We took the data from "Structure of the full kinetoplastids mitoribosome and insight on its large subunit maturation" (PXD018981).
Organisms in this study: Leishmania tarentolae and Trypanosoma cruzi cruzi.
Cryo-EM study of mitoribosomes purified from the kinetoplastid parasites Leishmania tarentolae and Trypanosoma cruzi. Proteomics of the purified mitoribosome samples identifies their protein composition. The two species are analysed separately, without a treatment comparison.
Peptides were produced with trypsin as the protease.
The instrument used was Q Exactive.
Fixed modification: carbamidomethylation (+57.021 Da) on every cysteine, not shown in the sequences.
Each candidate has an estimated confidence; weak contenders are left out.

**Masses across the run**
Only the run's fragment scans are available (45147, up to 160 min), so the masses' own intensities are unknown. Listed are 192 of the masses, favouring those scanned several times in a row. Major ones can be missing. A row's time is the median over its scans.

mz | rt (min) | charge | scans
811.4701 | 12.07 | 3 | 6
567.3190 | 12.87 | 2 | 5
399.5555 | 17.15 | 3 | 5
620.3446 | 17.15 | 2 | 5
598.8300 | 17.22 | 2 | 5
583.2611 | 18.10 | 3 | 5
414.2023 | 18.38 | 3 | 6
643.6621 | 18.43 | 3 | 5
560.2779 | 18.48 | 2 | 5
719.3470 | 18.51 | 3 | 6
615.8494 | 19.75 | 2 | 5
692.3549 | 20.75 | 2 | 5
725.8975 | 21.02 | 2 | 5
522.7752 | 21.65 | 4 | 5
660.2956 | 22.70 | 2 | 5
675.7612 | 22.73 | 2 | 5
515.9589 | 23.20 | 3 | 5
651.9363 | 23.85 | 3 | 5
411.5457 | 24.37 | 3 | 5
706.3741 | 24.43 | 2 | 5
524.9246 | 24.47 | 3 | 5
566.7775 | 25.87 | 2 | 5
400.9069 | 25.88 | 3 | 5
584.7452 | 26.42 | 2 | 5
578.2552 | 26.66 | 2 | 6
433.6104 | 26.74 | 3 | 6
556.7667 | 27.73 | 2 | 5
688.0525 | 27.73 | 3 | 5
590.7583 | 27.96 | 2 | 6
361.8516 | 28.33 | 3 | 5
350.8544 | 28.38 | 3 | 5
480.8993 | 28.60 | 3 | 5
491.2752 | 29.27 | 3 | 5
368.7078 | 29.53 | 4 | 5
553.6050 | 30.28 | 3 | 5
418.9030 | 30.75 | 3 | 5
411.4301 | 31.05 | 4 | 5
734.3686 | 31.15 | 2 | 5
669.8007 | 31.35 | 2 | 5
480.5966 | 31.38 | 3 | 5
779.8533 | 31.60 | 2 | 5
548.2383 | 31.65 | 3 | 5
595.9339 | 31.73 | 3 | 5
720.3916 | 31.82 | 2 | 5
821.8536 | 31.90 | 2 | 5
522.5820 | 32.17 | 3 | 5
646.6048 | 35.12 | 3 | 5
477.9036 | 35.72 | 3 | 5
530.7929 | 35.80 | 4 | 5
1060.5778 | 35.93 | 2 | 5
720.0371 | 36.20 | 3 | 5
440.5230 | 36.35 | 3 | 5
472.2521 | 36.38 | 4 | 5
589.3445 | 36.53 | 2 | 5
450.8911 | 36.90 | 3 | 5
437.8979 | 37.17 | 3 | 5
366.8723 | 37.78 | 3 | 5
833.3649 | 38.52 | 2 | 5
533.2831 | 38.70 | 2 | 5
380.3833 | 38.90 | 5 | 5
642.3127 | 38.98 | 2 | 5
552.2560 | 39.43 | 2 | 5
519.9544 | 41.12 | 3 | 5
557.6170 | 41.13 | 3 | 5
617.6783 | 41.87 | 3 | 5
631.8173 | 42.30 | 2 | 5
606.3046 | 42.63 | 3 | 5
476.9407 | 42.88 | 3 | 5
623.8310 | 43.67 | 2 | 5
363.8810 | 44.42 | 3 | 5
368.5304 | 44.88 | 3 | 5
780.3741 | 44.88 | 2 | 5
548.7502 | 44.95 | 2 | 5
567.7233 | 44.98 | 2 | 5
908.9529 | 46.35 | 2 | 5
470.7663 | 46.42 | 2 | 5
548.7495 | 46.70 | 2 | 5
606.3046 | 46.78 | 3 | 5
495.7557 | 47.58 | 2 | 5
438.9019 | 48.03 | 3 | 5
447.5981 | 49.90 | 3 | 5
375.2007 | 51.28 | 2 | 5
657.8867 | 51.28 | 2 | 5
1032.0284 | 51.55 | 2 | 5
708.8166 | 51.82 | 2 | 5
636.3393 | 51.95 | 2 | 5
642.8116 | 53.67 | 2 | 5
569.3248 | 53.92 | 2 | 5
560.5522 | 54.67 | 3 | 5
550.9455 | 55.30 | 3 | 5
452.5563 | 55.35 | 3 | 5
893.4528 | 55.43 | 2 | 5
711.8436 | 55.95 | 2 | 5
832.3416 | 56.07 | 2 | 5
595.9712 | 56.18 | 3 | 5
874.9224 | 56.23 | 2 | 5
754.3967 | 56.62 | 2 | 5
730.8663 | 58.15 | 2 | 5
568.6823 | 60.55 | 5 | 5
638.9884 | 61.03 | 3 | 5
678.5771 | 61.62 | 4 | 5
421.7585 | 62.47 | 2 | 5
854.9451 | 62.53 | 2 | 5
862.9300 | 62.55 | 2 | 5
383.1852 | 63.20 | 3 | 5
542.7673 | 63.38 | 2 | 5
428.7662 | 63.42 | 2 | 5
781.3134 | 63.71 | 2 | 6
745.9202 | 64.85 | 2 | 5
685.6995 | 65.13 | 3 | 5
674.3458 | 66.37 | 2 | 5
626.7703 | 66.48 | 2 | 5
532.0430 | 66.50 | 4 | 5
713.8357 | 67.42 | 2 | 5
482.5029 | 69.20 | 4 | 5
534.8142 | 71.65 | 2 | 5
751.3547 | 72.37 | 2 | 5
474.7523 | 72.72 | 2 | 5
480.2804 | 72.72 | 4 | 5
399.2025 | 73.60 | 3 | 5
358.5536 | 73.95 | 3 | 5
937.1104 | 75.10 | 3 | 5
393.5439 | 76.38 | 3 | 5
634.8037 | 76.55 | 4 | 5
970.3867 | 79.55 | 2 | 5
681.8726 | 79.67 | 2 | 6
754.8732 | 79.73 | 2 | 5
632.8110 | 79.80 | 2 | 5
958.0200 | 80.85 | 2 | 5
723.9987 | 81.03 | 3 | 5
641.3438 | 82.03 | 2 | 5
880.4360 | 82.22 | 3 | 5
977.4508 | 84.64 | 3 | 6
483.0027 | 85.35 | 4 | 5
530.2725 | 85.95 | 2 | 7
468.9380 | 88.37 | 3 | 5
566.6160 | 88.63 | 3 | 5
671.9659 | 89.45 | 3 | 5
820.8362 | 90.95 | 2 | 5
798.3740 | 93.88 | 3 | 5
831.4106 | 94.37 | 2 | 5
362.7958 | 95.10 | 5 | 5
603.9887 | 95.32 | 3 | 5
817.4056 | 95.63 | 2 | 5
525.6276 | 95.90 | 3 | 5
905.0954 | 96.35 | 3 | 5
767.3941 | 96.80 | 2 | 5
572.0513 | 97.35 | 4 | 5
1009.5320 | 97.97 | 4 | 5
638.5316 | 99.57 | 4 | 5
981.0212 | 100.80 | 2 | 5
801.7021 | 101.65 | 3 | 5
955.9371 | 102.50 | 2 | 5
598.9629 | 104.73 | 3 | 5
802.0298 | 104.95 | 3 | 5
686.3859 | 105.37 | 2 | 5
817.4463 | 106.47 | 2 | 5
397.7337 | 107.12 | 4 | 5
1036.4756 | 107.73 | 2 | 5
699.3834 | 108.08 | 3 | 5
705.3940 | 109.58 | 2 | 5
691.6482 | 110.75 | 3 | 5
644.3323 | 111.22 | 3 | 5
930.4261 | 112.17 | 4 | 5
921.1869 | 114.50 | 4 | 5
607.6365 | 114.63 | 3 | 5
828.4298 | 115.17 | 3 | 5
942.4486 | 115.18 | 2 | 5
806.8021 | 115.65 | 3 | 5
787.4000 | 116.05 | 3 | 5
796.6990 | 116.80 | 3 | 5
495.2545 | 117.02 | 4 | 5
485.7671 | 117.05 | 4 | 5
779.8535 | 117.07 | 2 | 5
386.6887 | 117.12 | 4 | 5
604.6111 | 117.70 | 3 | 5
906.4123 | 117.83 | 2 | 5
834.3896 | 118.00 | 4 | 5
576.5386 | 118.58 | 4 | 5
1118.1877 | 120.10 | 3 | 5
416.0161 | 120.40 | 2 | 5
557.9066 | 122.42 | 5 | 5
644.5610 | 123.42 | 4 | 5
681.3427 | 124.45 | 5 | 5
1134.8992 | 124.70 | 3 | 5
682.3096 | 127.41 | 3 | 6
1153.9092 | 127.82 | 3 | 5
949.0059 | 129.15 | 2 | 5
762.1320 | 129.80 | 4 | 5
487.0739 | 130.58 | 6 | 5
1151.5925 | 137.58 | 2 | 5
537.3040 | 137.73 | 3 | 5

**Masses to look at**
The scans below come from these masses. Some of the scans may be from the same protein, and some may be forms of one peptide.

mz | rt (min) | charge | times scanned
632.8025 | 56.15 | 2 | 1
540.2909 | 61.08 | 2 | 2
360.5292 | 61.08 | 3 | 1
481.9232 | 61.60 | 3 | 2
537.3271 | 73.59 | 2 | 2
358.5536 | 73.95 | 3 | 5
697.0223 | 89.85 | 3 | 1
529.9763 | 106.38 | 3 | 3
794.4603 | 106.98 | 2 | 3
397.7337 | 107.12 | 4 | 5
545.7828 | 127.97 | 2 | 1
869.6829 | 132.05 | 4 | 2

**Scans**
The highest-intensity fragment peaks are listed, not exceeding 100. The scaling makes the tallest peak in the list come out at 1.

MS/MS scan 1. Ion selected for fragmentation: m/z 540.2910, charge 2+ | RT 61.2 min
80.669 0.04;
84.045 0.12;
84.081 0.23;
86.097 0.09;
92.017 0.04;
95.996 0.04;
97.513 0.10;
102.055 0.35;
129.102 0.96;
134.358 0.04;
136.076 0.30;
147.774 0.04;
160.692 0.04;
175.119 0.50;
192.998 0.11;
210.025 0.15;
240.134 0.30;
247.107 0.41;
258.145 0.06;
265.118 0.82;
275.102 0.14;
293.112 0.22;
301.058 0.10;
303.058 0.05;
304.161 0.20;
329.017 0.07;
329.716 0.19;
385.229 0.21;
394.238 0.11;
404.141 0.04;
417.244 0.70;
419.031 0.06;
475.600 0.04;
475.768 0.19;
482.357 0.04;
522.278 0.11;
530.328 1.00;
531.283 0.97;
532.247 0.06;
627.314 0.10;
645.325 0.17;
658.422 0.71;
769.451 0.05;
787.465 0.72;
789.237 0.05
Peak labels: imm. E-H2O = 84.045, imm. K-NH3 = 84.081, imm. L/I = 86.097, a1 = 102.055, imm. Y = 136.076, y1 = 175.119, EK-H2O internal = 240.134, EK internal = 258.145, a2 = 265.118, b2-H2O = 275.102, b2 = 293.112, y2 = 304.161, y5++ = 329.716, y6-H2O++ = 385.229, y6++ = 394.238, b3-H2O = 404.141, y3 = 417.244, y7++ = 475.768, y4 = 530.328, parent-H2O++ = 531.283, b5-H2O = 645.325, y5 = 658.422, y6-H2O = 769.451, y6 = 787.465
Proposed peptides:
1. EYEKLLER (confidence 99%)
From: Ribosomal protein L9 domain-containing protein (ECC02_000778, A0A7J6YHQ6, Trypanosoma cruzi)

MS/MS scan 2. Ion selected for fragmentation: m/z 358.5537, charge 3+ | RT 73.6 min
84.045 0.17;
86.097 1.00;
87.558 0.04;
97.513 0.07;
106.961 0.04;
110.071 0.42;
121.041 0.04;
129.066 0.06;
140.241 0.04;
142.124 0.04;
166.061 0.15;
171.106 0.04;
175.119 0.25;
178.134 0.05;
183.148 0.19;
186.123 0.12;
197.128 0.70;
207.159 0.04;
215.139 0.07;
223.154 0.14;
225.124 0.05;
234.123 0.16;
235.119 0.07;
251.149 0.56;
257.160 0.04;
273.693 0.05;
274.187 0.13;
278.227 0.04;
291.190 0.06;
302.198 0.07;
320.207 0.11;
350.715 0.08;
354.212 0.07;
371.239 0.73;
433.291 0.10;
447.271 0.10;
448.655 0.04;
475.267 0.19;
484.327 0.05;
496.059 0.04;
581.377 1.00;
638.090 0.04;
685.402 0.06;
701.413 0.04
Peak labels: imm. E-H2O = 84.045, imm. L/I = 86.097, imm. H = 110.071, y1 = 175.119, y3++ = 186.123, PV internal = 197.128, a2 = 215.139, LH-CO internal = 223.154, b2-H2O = 225.124, HP internal = 235.119, LH internal = 251.149, y2-NH3 = 257.160, y2 = 274.187, y5++ = 291.190, y3-NH3 = 354.212, y3 = 371.239, b4-H2O = 475.267, y4 = 484.327, y5 = 581.377, b6-H2O = 685.402, y6-NH3 = 701.413
Proposed peptides:
1. ELLHPLPVR (confidence 99%)
From: Uncharacterized protein (C3747_26g241, A0A2V2X530, Trypanosoma cruzi)

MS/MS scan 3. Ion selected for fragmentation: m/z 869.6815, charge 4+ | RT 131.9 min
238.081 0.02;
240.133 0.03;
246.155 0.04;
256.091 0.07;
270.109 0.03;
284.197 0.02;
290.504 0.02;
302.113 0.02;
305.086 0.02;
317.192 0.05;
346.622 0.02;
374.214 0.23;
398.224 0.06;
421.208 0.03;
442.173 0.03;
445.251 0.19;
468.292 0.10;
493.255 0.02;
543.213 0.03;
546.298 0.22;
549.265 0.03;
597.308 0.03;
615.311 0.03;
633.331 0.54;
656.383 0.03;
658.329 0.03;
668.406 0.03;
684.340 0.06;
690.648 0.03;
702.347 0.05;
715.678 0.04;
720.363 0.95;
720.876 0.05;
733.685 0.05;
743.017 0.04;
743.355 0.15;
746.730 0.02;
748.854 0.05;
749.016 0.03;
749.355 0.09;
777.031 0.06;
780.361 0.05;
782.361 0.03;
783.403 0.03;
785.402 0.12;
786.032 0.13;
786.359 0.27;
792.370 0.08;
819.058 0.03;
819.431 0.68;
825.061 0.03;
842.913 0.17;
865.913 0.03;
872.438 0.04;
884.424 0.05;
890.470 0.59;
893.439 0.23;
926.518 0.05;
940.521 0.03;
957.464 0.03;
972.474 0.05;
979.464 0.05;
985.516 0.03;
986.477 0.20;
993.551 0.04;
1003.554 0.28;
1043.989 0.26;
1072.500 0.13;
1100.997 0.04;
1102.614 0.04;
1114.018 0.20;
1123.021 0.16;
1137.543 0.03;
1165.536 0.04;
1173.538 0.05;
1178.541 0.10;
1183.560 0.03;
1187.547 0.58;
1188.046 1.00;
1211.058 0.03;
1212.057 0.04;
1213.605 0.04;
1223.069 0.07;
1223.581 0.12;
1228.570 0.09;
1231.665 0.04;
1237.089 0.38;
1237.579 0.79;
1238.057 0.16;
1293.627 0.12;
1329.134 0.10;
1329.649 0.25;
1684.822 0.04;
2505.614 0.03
Peak labels: y2 = 246.155, VLA internal = 284.197, WD internal = 302.113, y3 = 317.192, y4 = 374.214, b3 = 421.208, y5 = 445.251, b9++ = 493.255, y6 = 546.298, b5 = 549.265, y7-H2O = 615.311, y7 = 633.331, y8-H2O = 702.347, y8 = 720.363, b13++ = 720.876, b20+++ = 749.016, b14++ = 785.402, y9 = 819.431, b22+++ = 825.061, b15++ = 842.913, b16-H2O++ = 884.424, y10 = 890.470, b16++ = 893.439, b17++ = 986.477, y11 = 1003.554, b18++ = 1043.989, b19++ = 1072.500, y12 = 1102.614, b20-H2O++ = 1114.018, b20++ = 1123.021, b21-H2O++ = 1178.541, b21++ = 1187.547, b21++ M+1 = 1188.046, b11 = 1213.605, b22-NH3++ = 1228.570, y13 = 1231.665, b22++ = 1237.089, y24-NH3++ = 1237.579, b23++ = 1293.627, b24++ = 1329.134, b15 = 1684.822
Proposed peptides:
1. KYEAGPPELLDRAEDTWDGTEVLAVSSTAGAAR (confidence 99%)
From: Ribosomal protein L9 domain-containing protein (ECC02_000778, A0A7J6YHQ6, Trypanosoma cruzi)

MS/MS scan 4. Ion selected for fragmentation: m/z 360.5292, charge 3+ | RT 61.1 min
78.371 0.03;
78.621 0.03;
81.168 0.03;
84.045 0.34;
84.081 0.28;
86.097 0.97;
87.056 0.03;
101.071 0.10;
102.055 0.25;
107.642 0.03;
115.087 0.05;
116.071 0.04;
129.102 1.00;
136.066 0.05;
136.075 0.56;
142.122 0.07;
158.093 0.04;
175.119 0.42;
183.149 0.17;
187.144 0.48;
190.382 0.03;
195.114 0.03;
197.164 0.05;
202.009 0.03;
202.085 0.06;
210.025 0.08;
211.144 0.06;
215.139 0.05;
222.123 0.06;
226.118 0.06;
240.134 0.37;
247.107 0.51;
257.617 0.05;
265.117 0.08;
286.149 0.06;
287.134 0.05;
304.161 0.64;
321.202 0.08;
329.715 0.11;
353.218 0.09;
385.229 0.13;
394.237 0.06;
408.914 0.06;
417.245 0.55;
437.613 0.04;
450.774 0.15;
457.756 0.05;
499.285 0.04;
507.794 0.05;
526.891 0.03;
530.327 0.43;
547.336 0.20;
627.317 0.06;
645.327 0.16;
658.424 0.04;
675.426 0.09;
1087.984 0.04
The same neutral mass as scan 1, at another charge and at about the same time. Shared peaks include that scan's y1, y2, y3, y4, y5, y5++ and y6++.
Peak labels: imm. E-H2O = 84.045, imm. K-NH3 = 84.081, imm. L/I = 86.097, a1 = 102.055, imm. Y = 136.075, y1-NH3 = 158.093, y1 = 175.119, a2 = 265.117, y2-H2O = 286.149, y2-NH3 = 287.134, y2 = 304.161, y5-NH3++ = 321.202, y5++ = 329.715, y6-H2O++ = 385.229, y6++ = 394.237, y3 = 417.245, y4 = 530.327, b5-H2O = 645.327, y5 = 658.424
Proposed peptides:
1. EYEKLLER (confidence 99%)
From: Ribosomal protein L9 domain-containing protein (ECC02_000778, A0A7J6YHQ6, Trypanosoma cruzi)

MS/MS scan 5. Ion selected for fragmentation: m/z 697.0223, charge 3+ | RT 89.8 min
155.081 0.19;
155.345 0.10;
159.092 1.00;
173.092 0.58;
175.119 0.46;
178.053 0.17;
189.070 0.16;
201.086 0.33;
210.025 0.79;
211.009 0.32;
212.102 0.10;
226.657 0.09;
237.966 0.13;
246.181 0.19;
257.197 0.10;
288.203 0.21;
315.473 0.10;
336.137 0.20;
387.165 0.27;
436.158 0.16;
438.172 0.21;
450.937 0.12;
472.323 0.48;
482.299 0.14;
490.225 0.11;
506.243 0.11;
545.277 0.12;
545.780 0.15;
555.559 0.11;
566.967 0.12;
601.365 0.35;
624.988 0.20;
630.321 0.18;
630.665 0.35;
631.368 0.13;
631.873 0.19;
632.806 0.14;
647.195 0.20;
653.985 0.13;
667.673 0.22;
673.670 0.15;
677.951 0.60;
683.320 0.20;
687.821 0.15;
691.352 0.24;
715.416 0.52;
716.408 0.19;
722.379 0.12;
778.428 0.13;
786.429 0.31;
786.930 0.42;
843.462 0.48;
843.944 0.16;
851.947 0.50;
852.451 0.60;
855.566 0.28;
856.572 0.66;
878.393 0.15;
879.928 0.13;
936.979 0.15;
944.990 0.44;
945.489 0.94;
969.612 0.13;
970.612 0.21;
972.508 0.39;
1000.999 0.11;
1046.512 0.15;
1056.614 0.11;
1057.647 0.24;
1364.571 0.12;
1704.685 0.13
Peak labels: imm. W = 159.092, a2 = 173.092, y1 = 175.119, b2 = 201.086, y2 = 288.203, b3 = 387.165, y4 = 472.323, y5 = 601.365, b11++ = 687.821, y12++ = 722.379, y13++ = 786.429, y13++ M+1 = 786.930, y7 = 843.462, y14++ = 851.947, y14++ M+1 = 852.451, y15++ = 944.990, y15++ M+1 = 945.489, y8 = 972.508, y16-NH3++ = 1000.999
Proposed peptides:
1. AEWMKRDTVEQNEALLR (confidence 99%)
From: Uncharacterized protein (C3747_26g241, A0A2V2X530, Trypanosoma cruzi)

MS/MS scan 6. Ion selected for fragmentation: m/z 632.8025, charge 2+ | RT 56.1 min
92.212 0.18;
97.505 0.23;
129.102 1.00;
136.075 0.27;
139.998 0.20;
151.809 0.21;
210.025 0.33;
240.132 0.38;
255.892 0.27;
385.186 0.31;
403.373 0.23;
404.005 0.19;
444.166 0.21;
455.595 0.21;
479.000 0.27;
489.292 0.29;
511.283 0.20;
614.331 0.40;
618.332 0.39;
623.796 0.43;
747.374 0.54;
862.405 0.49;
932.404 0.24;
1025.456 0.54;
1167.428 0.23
Peak labels: y1-H2O = 129.102, imm. Y = 136.075, b2 = 240.132, b3-H2O = 385.186, y3 = 489.292, y4 = 618.332, parent-H2O++ = 623.796, y5 = 747.374, y6 = 862.405, b7 = 932.404, y7 = 1025.456
Proposed peptides:
1. (-17.03)-QKYDEERWK (confidence 99%)
From: Ribosomal protein L9 domain-containing protein (ECC02_000778, A0A7J6YHQ6, Trypanosoma cruzi)

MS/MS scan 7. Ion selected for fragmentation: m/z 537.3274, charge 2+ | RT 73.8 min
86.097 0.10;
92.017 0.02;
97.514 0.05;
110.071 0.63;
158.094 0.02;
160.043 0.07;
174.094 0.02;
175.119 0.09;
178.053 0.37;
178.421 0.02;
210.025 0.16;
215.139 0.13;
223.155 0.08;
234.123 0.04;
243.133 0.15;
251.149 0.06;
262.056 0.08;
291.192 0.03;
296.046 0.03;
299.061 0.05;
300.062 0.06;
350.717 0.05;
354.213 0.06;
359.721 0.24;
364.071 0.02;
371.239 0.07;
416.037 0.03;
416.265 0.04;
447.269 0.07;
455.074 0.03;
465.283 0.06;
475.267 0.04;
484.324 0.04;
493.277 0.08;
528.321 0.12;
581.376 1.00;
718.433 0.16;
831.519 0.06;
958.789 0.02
Same neutral mass as scan 2, in a different charge state and at about the same time. Shared peaks include scan 2's y1, y3, y4, y5 and y5++.
Peak labels: imm. L/I = 86.097, imm. H = 110.071, y1-NH3 = 158.094, y1 = 175.119, a2 = 215.139, LH-CO internal = 223.155, b2 = 243.133, LH internal = 251.149, y5++ = 291.192, y3-NH3 = 354.213, y6++ = 359.721, y3 = 371.239, y7++ = 416.265, a4 = 465.283, b4-H2O = 475.267, y4 = 484.324, b4 = 493.277, parent-H2O++ = 528.321, y5 = 581.376, y6 = 718.433, y7 = 831.519
Proposed peptides:
1. ELLHPLPVR (confidence 99%)
From: Uncharacterized protein (C3747_26g241, A0A2V2X530, Trypanosoma cruzi)

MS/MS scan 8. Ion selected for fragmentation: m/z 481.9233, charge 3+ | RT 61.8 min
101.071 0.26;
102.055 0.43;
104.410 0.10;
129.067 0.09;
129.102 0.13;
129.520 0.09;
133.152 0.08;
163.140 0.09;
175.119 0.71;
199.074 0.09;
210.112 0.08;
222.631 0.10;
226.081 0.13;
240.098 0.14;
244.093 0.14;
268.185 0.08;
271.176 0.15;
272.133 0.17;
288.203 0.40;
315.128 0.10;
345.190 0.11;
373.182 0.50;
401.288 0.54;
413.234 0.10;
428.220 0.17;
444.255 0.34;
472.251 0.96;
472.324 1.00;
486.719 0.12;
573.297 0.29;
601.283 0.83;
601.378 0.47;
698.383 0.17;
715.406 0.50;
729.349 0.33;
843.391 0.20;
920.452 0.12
Relative to scan 5, the neutral mass is about 645.30 Da lighter. The peaks in common include that scan's y1, y2 and y4.
Peak labels: imm. Q = 101.071, imm. E = 102.055, y1 = 175.119, NE-H2O internal = 226.081, NE internal = 244.093, y2-NH3 = 271.176, b2 = 272.133, y2 = 288.203, NEA internal = 315.128, a3 = 345.190, b3 = 373.182, y3 = 401.288, y7-H2O++ = 413.234, a4 = 444.255, b4 = 472.251, y4 = 472.324, b8++ = 486.719, a5 = 573.297, b5 = 601.283, y6-NH3 = 698.383, y6 = 715.406, b6 = 729.349, b7 = 843.391
Proposed peptides:
1. RDTVEQNEALLR (confidence 99%)
From: Uncharacterized protein (C3747_26g241, A0A2V2X530, Trypanosoma cruzi)

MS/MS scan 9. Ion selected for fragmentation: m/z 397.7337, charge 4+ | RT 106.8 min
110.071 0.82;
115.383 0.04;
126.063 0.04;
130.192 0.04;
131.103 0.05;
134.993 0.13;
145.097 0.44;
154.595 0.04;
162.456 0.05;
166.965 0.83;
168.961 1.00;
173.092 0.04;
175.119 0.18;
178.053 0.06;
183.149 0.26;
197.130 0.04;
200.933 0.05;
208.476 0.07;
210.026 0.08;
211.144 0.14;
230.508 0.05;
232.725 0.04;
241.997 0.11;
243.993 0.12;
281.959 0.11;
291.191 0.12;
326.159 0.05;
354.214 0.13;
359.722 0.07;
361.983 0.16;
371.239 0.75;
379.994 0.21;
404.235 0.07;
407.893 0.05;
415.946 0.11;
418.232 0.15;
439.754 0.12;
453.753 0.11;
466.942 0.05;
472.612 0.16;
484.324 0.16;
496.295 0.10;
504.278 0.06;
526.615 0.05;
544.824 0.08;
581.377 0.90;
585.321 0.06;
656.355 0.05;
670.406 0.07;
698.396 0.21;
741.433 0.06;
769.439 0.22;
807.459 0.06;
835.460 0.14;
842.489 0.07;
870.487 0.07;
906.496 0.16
Compared with scan 7, this peptide measures about 514.27 Da heavier. Shared peaks include that scan's y1, y3, y4, y5, y5++ and y6++.
Peak labels: imm. H = 110.071, a2 = 145.097, b2 = 173.092, y1 = 175.119, PL-CO internal = 183.149, PV internal = 197.130, PL internal = 211.144, y5++ = 291.191, y3-NH3 = 354.214, y6++ = 359.722, y3 = 371.239, y11+++ = 472.612, y4 = 484.324, y12+++ = 496.295, b8++ = 504.278, y5 = 581.377, b12-H2O++ = 698.396, a7 = 842.489, b7 = 870.487
Proposed peptides:
1. TAWRELLHPLPVR (confidence 99%)
From: Uncharacterized protein (C3747_26g241, A0A2V2X530, Trypanosoma cruzi)

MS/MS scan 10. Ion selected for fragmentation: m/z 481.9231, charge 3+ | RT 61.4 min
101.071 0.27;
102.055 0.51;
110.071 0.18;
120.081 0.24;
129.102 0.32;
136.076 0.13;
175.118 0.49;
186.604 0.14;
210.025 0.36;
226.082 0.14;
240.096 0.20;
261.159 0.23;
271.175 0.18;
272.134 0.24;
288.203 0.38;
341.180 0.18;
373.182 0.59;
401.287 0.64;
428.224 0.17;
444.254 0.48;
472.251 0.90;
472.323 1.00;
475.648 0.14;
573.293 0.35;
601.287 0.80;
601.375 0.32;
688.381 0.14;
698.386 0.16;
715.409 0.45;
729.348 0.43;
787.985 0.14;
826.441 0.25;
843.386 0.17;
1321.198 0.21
The same precursor as scan 8 and at about the same time. Shared peaks include that scan's b5, b6, b7, y1, y2, y3, y4 and y6.
Peak labels: imm. Q = 101.071, imm. E = 102.055, y1 = 175.118, y2-NH3 = 271.175, b2 = 272.134, y2 = 288.203, b3 = 373.182, y3 = 401.287, a4 = 444.254, b4 = 472.251, y4 = 472.323, b5 = 601.287, y6-NH3 = 698.386, y6 = 715.409, b6 = 729.348, y7-NH3 = 826.441, b7 = 843.386
Proposed peptides:
1. RDTVEQNEALLR (confidence 99%)
From: Uncharacterized protein (C3747_26g241, A0A2V2X530, Trypanosoma cruzi)

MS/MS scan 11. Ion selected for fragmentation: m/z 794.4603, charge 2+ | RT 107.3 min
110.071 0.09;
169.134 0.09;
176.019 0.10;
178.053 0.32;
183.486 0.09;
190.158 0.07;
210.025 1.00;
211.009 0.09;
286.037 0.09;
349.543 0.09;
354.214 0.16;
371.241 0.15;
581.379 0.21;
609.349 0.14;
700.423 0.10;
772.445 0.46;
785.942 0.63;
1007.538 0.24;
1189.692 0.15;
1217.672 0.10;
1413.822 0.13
Against scan 7, this peptide measures about 514.27 Da heavier. Shared peaks include scan 7's y3 and y5. Shifted by that mass: scan 7's b4 to 1007.538 (b8 here).
Peak labels: imm. H = 110.071, y3-NH3 = 354.214, y3 = 371.241, y5 = 581.379, b10++ = 609.349, parent-NH3++ = 785.942, b8 = 1007.538, a10 = 1189.692, b10 = 1217.672, b12 = 1413.822
Proposed peptides:
1. TAWRELLHPLPVR (confidence 90%)
From: Uncharacterized protein (C3747_26g241, A0A2V2X530, Trypanosoma cruzi)

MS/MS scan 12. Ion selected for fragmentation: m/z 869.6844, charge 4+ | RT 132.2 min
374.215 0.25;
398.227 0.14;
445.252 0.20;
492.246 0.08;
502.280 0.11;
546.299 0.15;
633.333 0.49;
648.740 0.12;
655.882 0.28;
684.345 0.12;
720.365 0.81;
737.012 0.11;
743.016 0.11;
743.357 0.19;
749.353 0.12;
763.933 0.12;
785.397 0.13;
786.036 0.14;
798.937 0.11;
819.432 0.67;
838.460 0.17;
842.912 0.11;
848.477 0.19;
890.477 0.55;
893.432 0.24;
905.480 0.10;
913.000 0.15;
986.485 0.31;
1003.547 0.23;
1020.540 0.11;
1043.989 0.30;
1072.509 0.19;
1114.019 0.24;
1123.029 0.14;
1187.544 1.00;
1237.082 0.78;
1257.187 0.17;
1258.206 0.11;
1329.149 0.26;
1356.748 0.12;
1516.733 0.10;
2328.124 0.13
Same precursor as scan 3 and at about the same time. Recurring here: that scan's y4, y5, y6, y7, y8, y9, y10 and y11.
Peak labels: y4 = 374.215, y5 = 445.252, b4 = 492.246, y11++ = 502.280, y6 = 546.299, y7 = 633.333, y8 = 720.365, b14++ = 785.397, y9 = 819.432, b15++ = 842.912, y10 = 890.477, b16++ = 893.432, b17++ = 986.485, y11 = 1003.547, b18++ = 1043.989, b19++ = 1072.509, b20-H2O++ = 1114.019, b20++ = 1123.029, b21++ = 1187.544, b22++ = 1237.082, b24++ = 1329.149
Proposed peptides:
1. KYEAGPPELLDRAEDTWDGTEVLAVSSTAGAAR (confidence 99%)
From: Ribosomal protein L9 domain-containing protein (ECC02_000778, A0A7J6YHQ6, Trypanosoma cruzi)

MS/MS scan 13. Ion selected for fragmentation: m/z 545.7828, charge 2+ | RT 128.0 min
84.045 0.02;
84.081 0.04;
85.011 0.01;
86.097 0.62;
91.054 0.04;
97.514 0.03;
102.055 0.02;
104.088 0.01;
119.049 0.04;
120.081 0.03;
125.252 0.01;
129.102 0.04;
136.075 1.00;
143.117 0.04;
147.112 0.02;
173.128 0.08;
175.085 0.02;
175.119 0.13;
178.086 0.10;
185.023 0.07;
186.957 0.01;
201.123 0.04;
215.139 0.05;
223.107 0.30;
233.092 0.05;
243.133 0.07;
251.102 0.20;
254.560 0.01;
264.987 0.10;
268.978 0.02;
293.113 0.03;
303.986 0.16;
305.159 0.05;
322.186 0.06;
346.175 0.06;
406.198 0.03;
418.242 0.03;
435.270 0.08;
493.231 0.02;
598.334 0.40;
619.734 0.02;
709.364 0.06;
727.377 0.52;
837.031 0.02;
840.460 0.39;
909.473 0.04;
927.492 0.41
Peak labels: imm. E-H2O = 84.045, imm. L/I = 86.097, imm. E = 102.055, imm. F = 120.081, imm. Y = 136.075, SI-CO internal = 173.128, y1 = 175.119, SI internal = 201.123, IE-CO internal = 215.139, a2 = 223.107, b2-H2O = 233.092, IE internal = 243.133, b2 = 251.102, EY internal = 293.113, y2-NH3 = 305.159, y2 = 322.186, b3-H2O = 346.175, IEY internal = 406.198, y3-NH3 = 418.242, y3 = 435.270, b4 = 493.231, y4 = 598.334, y5-H2O = 709.364, y5 = 727.377, y6 = 840.460, y7-H2O = 909.473, y7 = 927.492
Proposed peptides:
1. YSIEYLFR (confidence 99%)
From: Ribosomal protein L9 domain-containing protein (ECC02_000778, A0A7J6YHQ6, Trypanosoma cruzi)

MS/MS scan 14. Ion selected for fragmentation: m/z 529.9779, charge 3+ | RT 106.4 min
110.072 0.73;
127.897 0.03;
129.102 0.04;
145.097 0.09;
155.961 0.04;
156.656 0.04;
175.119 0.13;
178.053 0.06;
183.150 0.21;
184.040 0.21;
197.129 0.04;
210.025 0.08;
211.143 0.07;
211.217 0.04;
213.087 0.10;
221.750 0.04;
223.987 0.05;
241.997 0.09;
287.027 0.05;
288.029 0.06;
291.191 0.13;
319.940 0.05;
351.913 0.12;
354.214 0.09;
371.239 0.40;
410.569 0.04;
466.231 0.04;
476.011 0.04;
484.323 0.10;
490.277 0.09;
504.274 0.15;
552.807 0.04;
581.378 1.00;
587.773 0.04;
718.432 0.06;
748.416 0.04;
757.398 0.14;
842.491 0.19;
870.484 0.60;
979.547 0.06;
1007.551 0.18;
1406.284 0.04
The same neutral mass as scan 11, in a different charge state. Recurring here: that scan's b8, y3 and y5.
Peak labels: imm. H = 110.072, a2 = 145.097, y1 = 175.119, PL-CO internal = 183.150, PV internal = 197.129, PL internal = 211.143, y5++ = 291.191, y3-NH3 = 354.214, y3 = 371.239, y4 = 484.323, b8++ = 504.274, b9++ = 552.807, y5 = 581.378, y6 = 718.432, b6 = 757.398, a7 = 842.491, b7 = 870.484, a8 = 979.547, b8 = 1007.551
Proposed peptides:
1. TAWRELLHPLPVR (confidence 99%)
From: Uncharacterized protein (C3747_26g241, A0A2V2X530, Trypanosoma cruzi)

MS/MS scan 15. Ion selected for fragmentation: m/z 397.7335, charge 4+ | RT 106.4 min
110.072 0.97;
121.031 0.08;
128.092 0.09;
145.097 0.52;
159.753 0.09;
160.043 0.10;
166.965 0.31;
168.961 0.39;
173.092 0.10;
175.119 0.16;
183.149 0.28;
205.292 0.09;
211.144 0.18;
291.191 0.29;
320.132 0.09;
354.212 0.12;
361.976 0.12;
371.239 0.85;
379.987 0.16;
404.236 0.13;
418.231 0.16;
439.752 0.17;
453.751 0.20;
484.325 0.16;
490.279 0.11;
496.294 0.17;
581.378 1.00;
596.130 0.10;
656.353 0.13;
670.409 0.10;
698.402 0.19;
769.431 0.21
The same precursor as scan 9 and at about the same time. Recurring here: scan 9's b2, y1, y3, y4, y5, y5++ and y12+++.
Peak labels: imm. H = 110.072, a2 = 145.097, b2 = 173.092, y1 = 175.119, PL-CO internal = 183.149, PL internal = 211.144, y5++ = 291.191, y3-NH3 = 354.212, y3 = 371.239, y4 = 484.325, y12+++ = 496.294, y5 = 581.378, b12-H2O++ = 698.402
Proposed peptides:
1. TAWRELLHPLPVR (confidence 99%)
From: Uncharacterized protein (C3747_26g241, A0A2V2X530, Trypanosoma cruzi)

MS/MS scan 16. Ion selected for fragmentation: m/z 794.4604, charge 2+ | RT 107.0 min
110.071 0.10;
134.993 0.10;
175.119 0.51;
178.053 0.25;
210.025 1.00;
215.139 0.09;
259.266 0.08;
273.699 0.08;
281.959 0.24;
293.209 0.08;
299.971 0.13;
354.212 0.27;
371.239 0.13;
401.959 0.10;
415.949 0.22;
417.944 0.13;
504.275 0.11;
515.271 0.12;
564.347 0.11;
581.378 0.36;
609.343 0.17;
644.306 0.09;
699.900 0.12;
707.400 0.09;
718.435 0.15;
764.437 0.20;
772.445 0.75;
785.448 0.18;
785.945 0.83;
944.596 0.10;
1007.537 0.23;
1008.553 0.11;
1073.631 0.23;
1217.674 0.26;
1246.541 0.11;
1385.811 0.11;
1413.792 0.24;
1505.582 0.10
The same precursor as scan 11 and at about the same time. The peaks in common include that scan's b8, b10, b10++, b12, y3 and y5.
Peak labels: imm. H = 110.071, y1 = 175.119, y3-NH3 = 354.212, y3 = 371.239, b8++ = 504.275, b4 = 515.271, y5-NH3 = 564.347, y5 = 581.378, b10++ = 609.343, b5 = 644.306, y11-NH3++ = 699.900, b12++ = 707.400, y6 = 718.435, parent-H2O++ = 785.448, parent-NH3++ = 785.945, y8 = 944.596, b8 = 1007.537, y9 = 1073.631, b10 = 1217.674, b12 = 1413.792
Proposed peptides:
1. TAWRELLHPLPVR (confidence 99%)
From: Uncharacterized protein (C3747_26g241, A0A2V2X530, Trypanosoma cruzi)

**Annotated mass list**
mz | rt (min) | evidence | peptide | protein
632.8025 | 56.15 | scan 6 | (-17.03)-QKYDEERWK | Ribosomal protein L9 domain-containing protein (A0A7J6YHQ6)
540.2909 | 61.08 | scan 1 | EYEKLLER | Ribosomal protein L9 domain-containing protein (A0A7J6YHQ6)
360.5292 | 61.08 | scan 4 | EYEKLLER | Ribosomal protein L9 domain-containing protein (A0A7J6YHQ6)
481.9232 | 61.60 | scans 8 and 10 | RDTVEQNEALLR | Uncharacterized protein (A0A2V2X530)
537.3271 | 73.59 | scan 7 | ELLHPLPVR | Uncharacterized protein (A0A2V2X530)
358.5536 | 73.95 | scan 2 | ELLHPLPVR | Uncharacterized protein (A0A2V2X530)
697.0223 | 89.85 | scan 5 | AEWMKRDTVEQNEALLR | Uncharacterized protein (A0A2V2X530)
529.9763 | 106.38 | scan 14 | TAWRELLHPLPVR | Uncharacterized protein (A0A2V2X530)
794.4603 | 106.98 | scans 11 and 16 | TAWRELLHPLPVR | Uncharacterized protein (A0A2V2X530)
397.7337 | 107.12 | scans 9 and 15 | TAWRELLHPLPVR | Uncharacterized protein (A0A2V2X530)
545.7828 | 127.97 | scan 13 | YSIEYLFR | Ribosomal protein L9 domain-containing protein (A0A7J6YHQ6)
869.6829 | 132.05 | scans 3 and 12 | KYEAGPPELLDRAEDTWDGTEVLAVSSTAGAAR | Ribosomal protein L9 domain-containing protein (A0A7J6YHQ6)

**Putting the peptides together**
- Scans 1, 3, 4, 6, 12 and 13: 4 peptides of Ribosomal protein L9 domain-containing protein (ECC02_000778, A0A7J6YHQ6, Trypanosoma cruzi). These scans cover residues 301-358 of its 380 residues.
- Scans 2, 5, 7, 8, 9, 10, 11, 14, 15 and 16: 4 peptides of Uncharacterized protein (C3747_26g241, A0A2V2X530, Trypanosoma cruzi). These scans cover residues 13-25 and 29-45 of its 156 residues.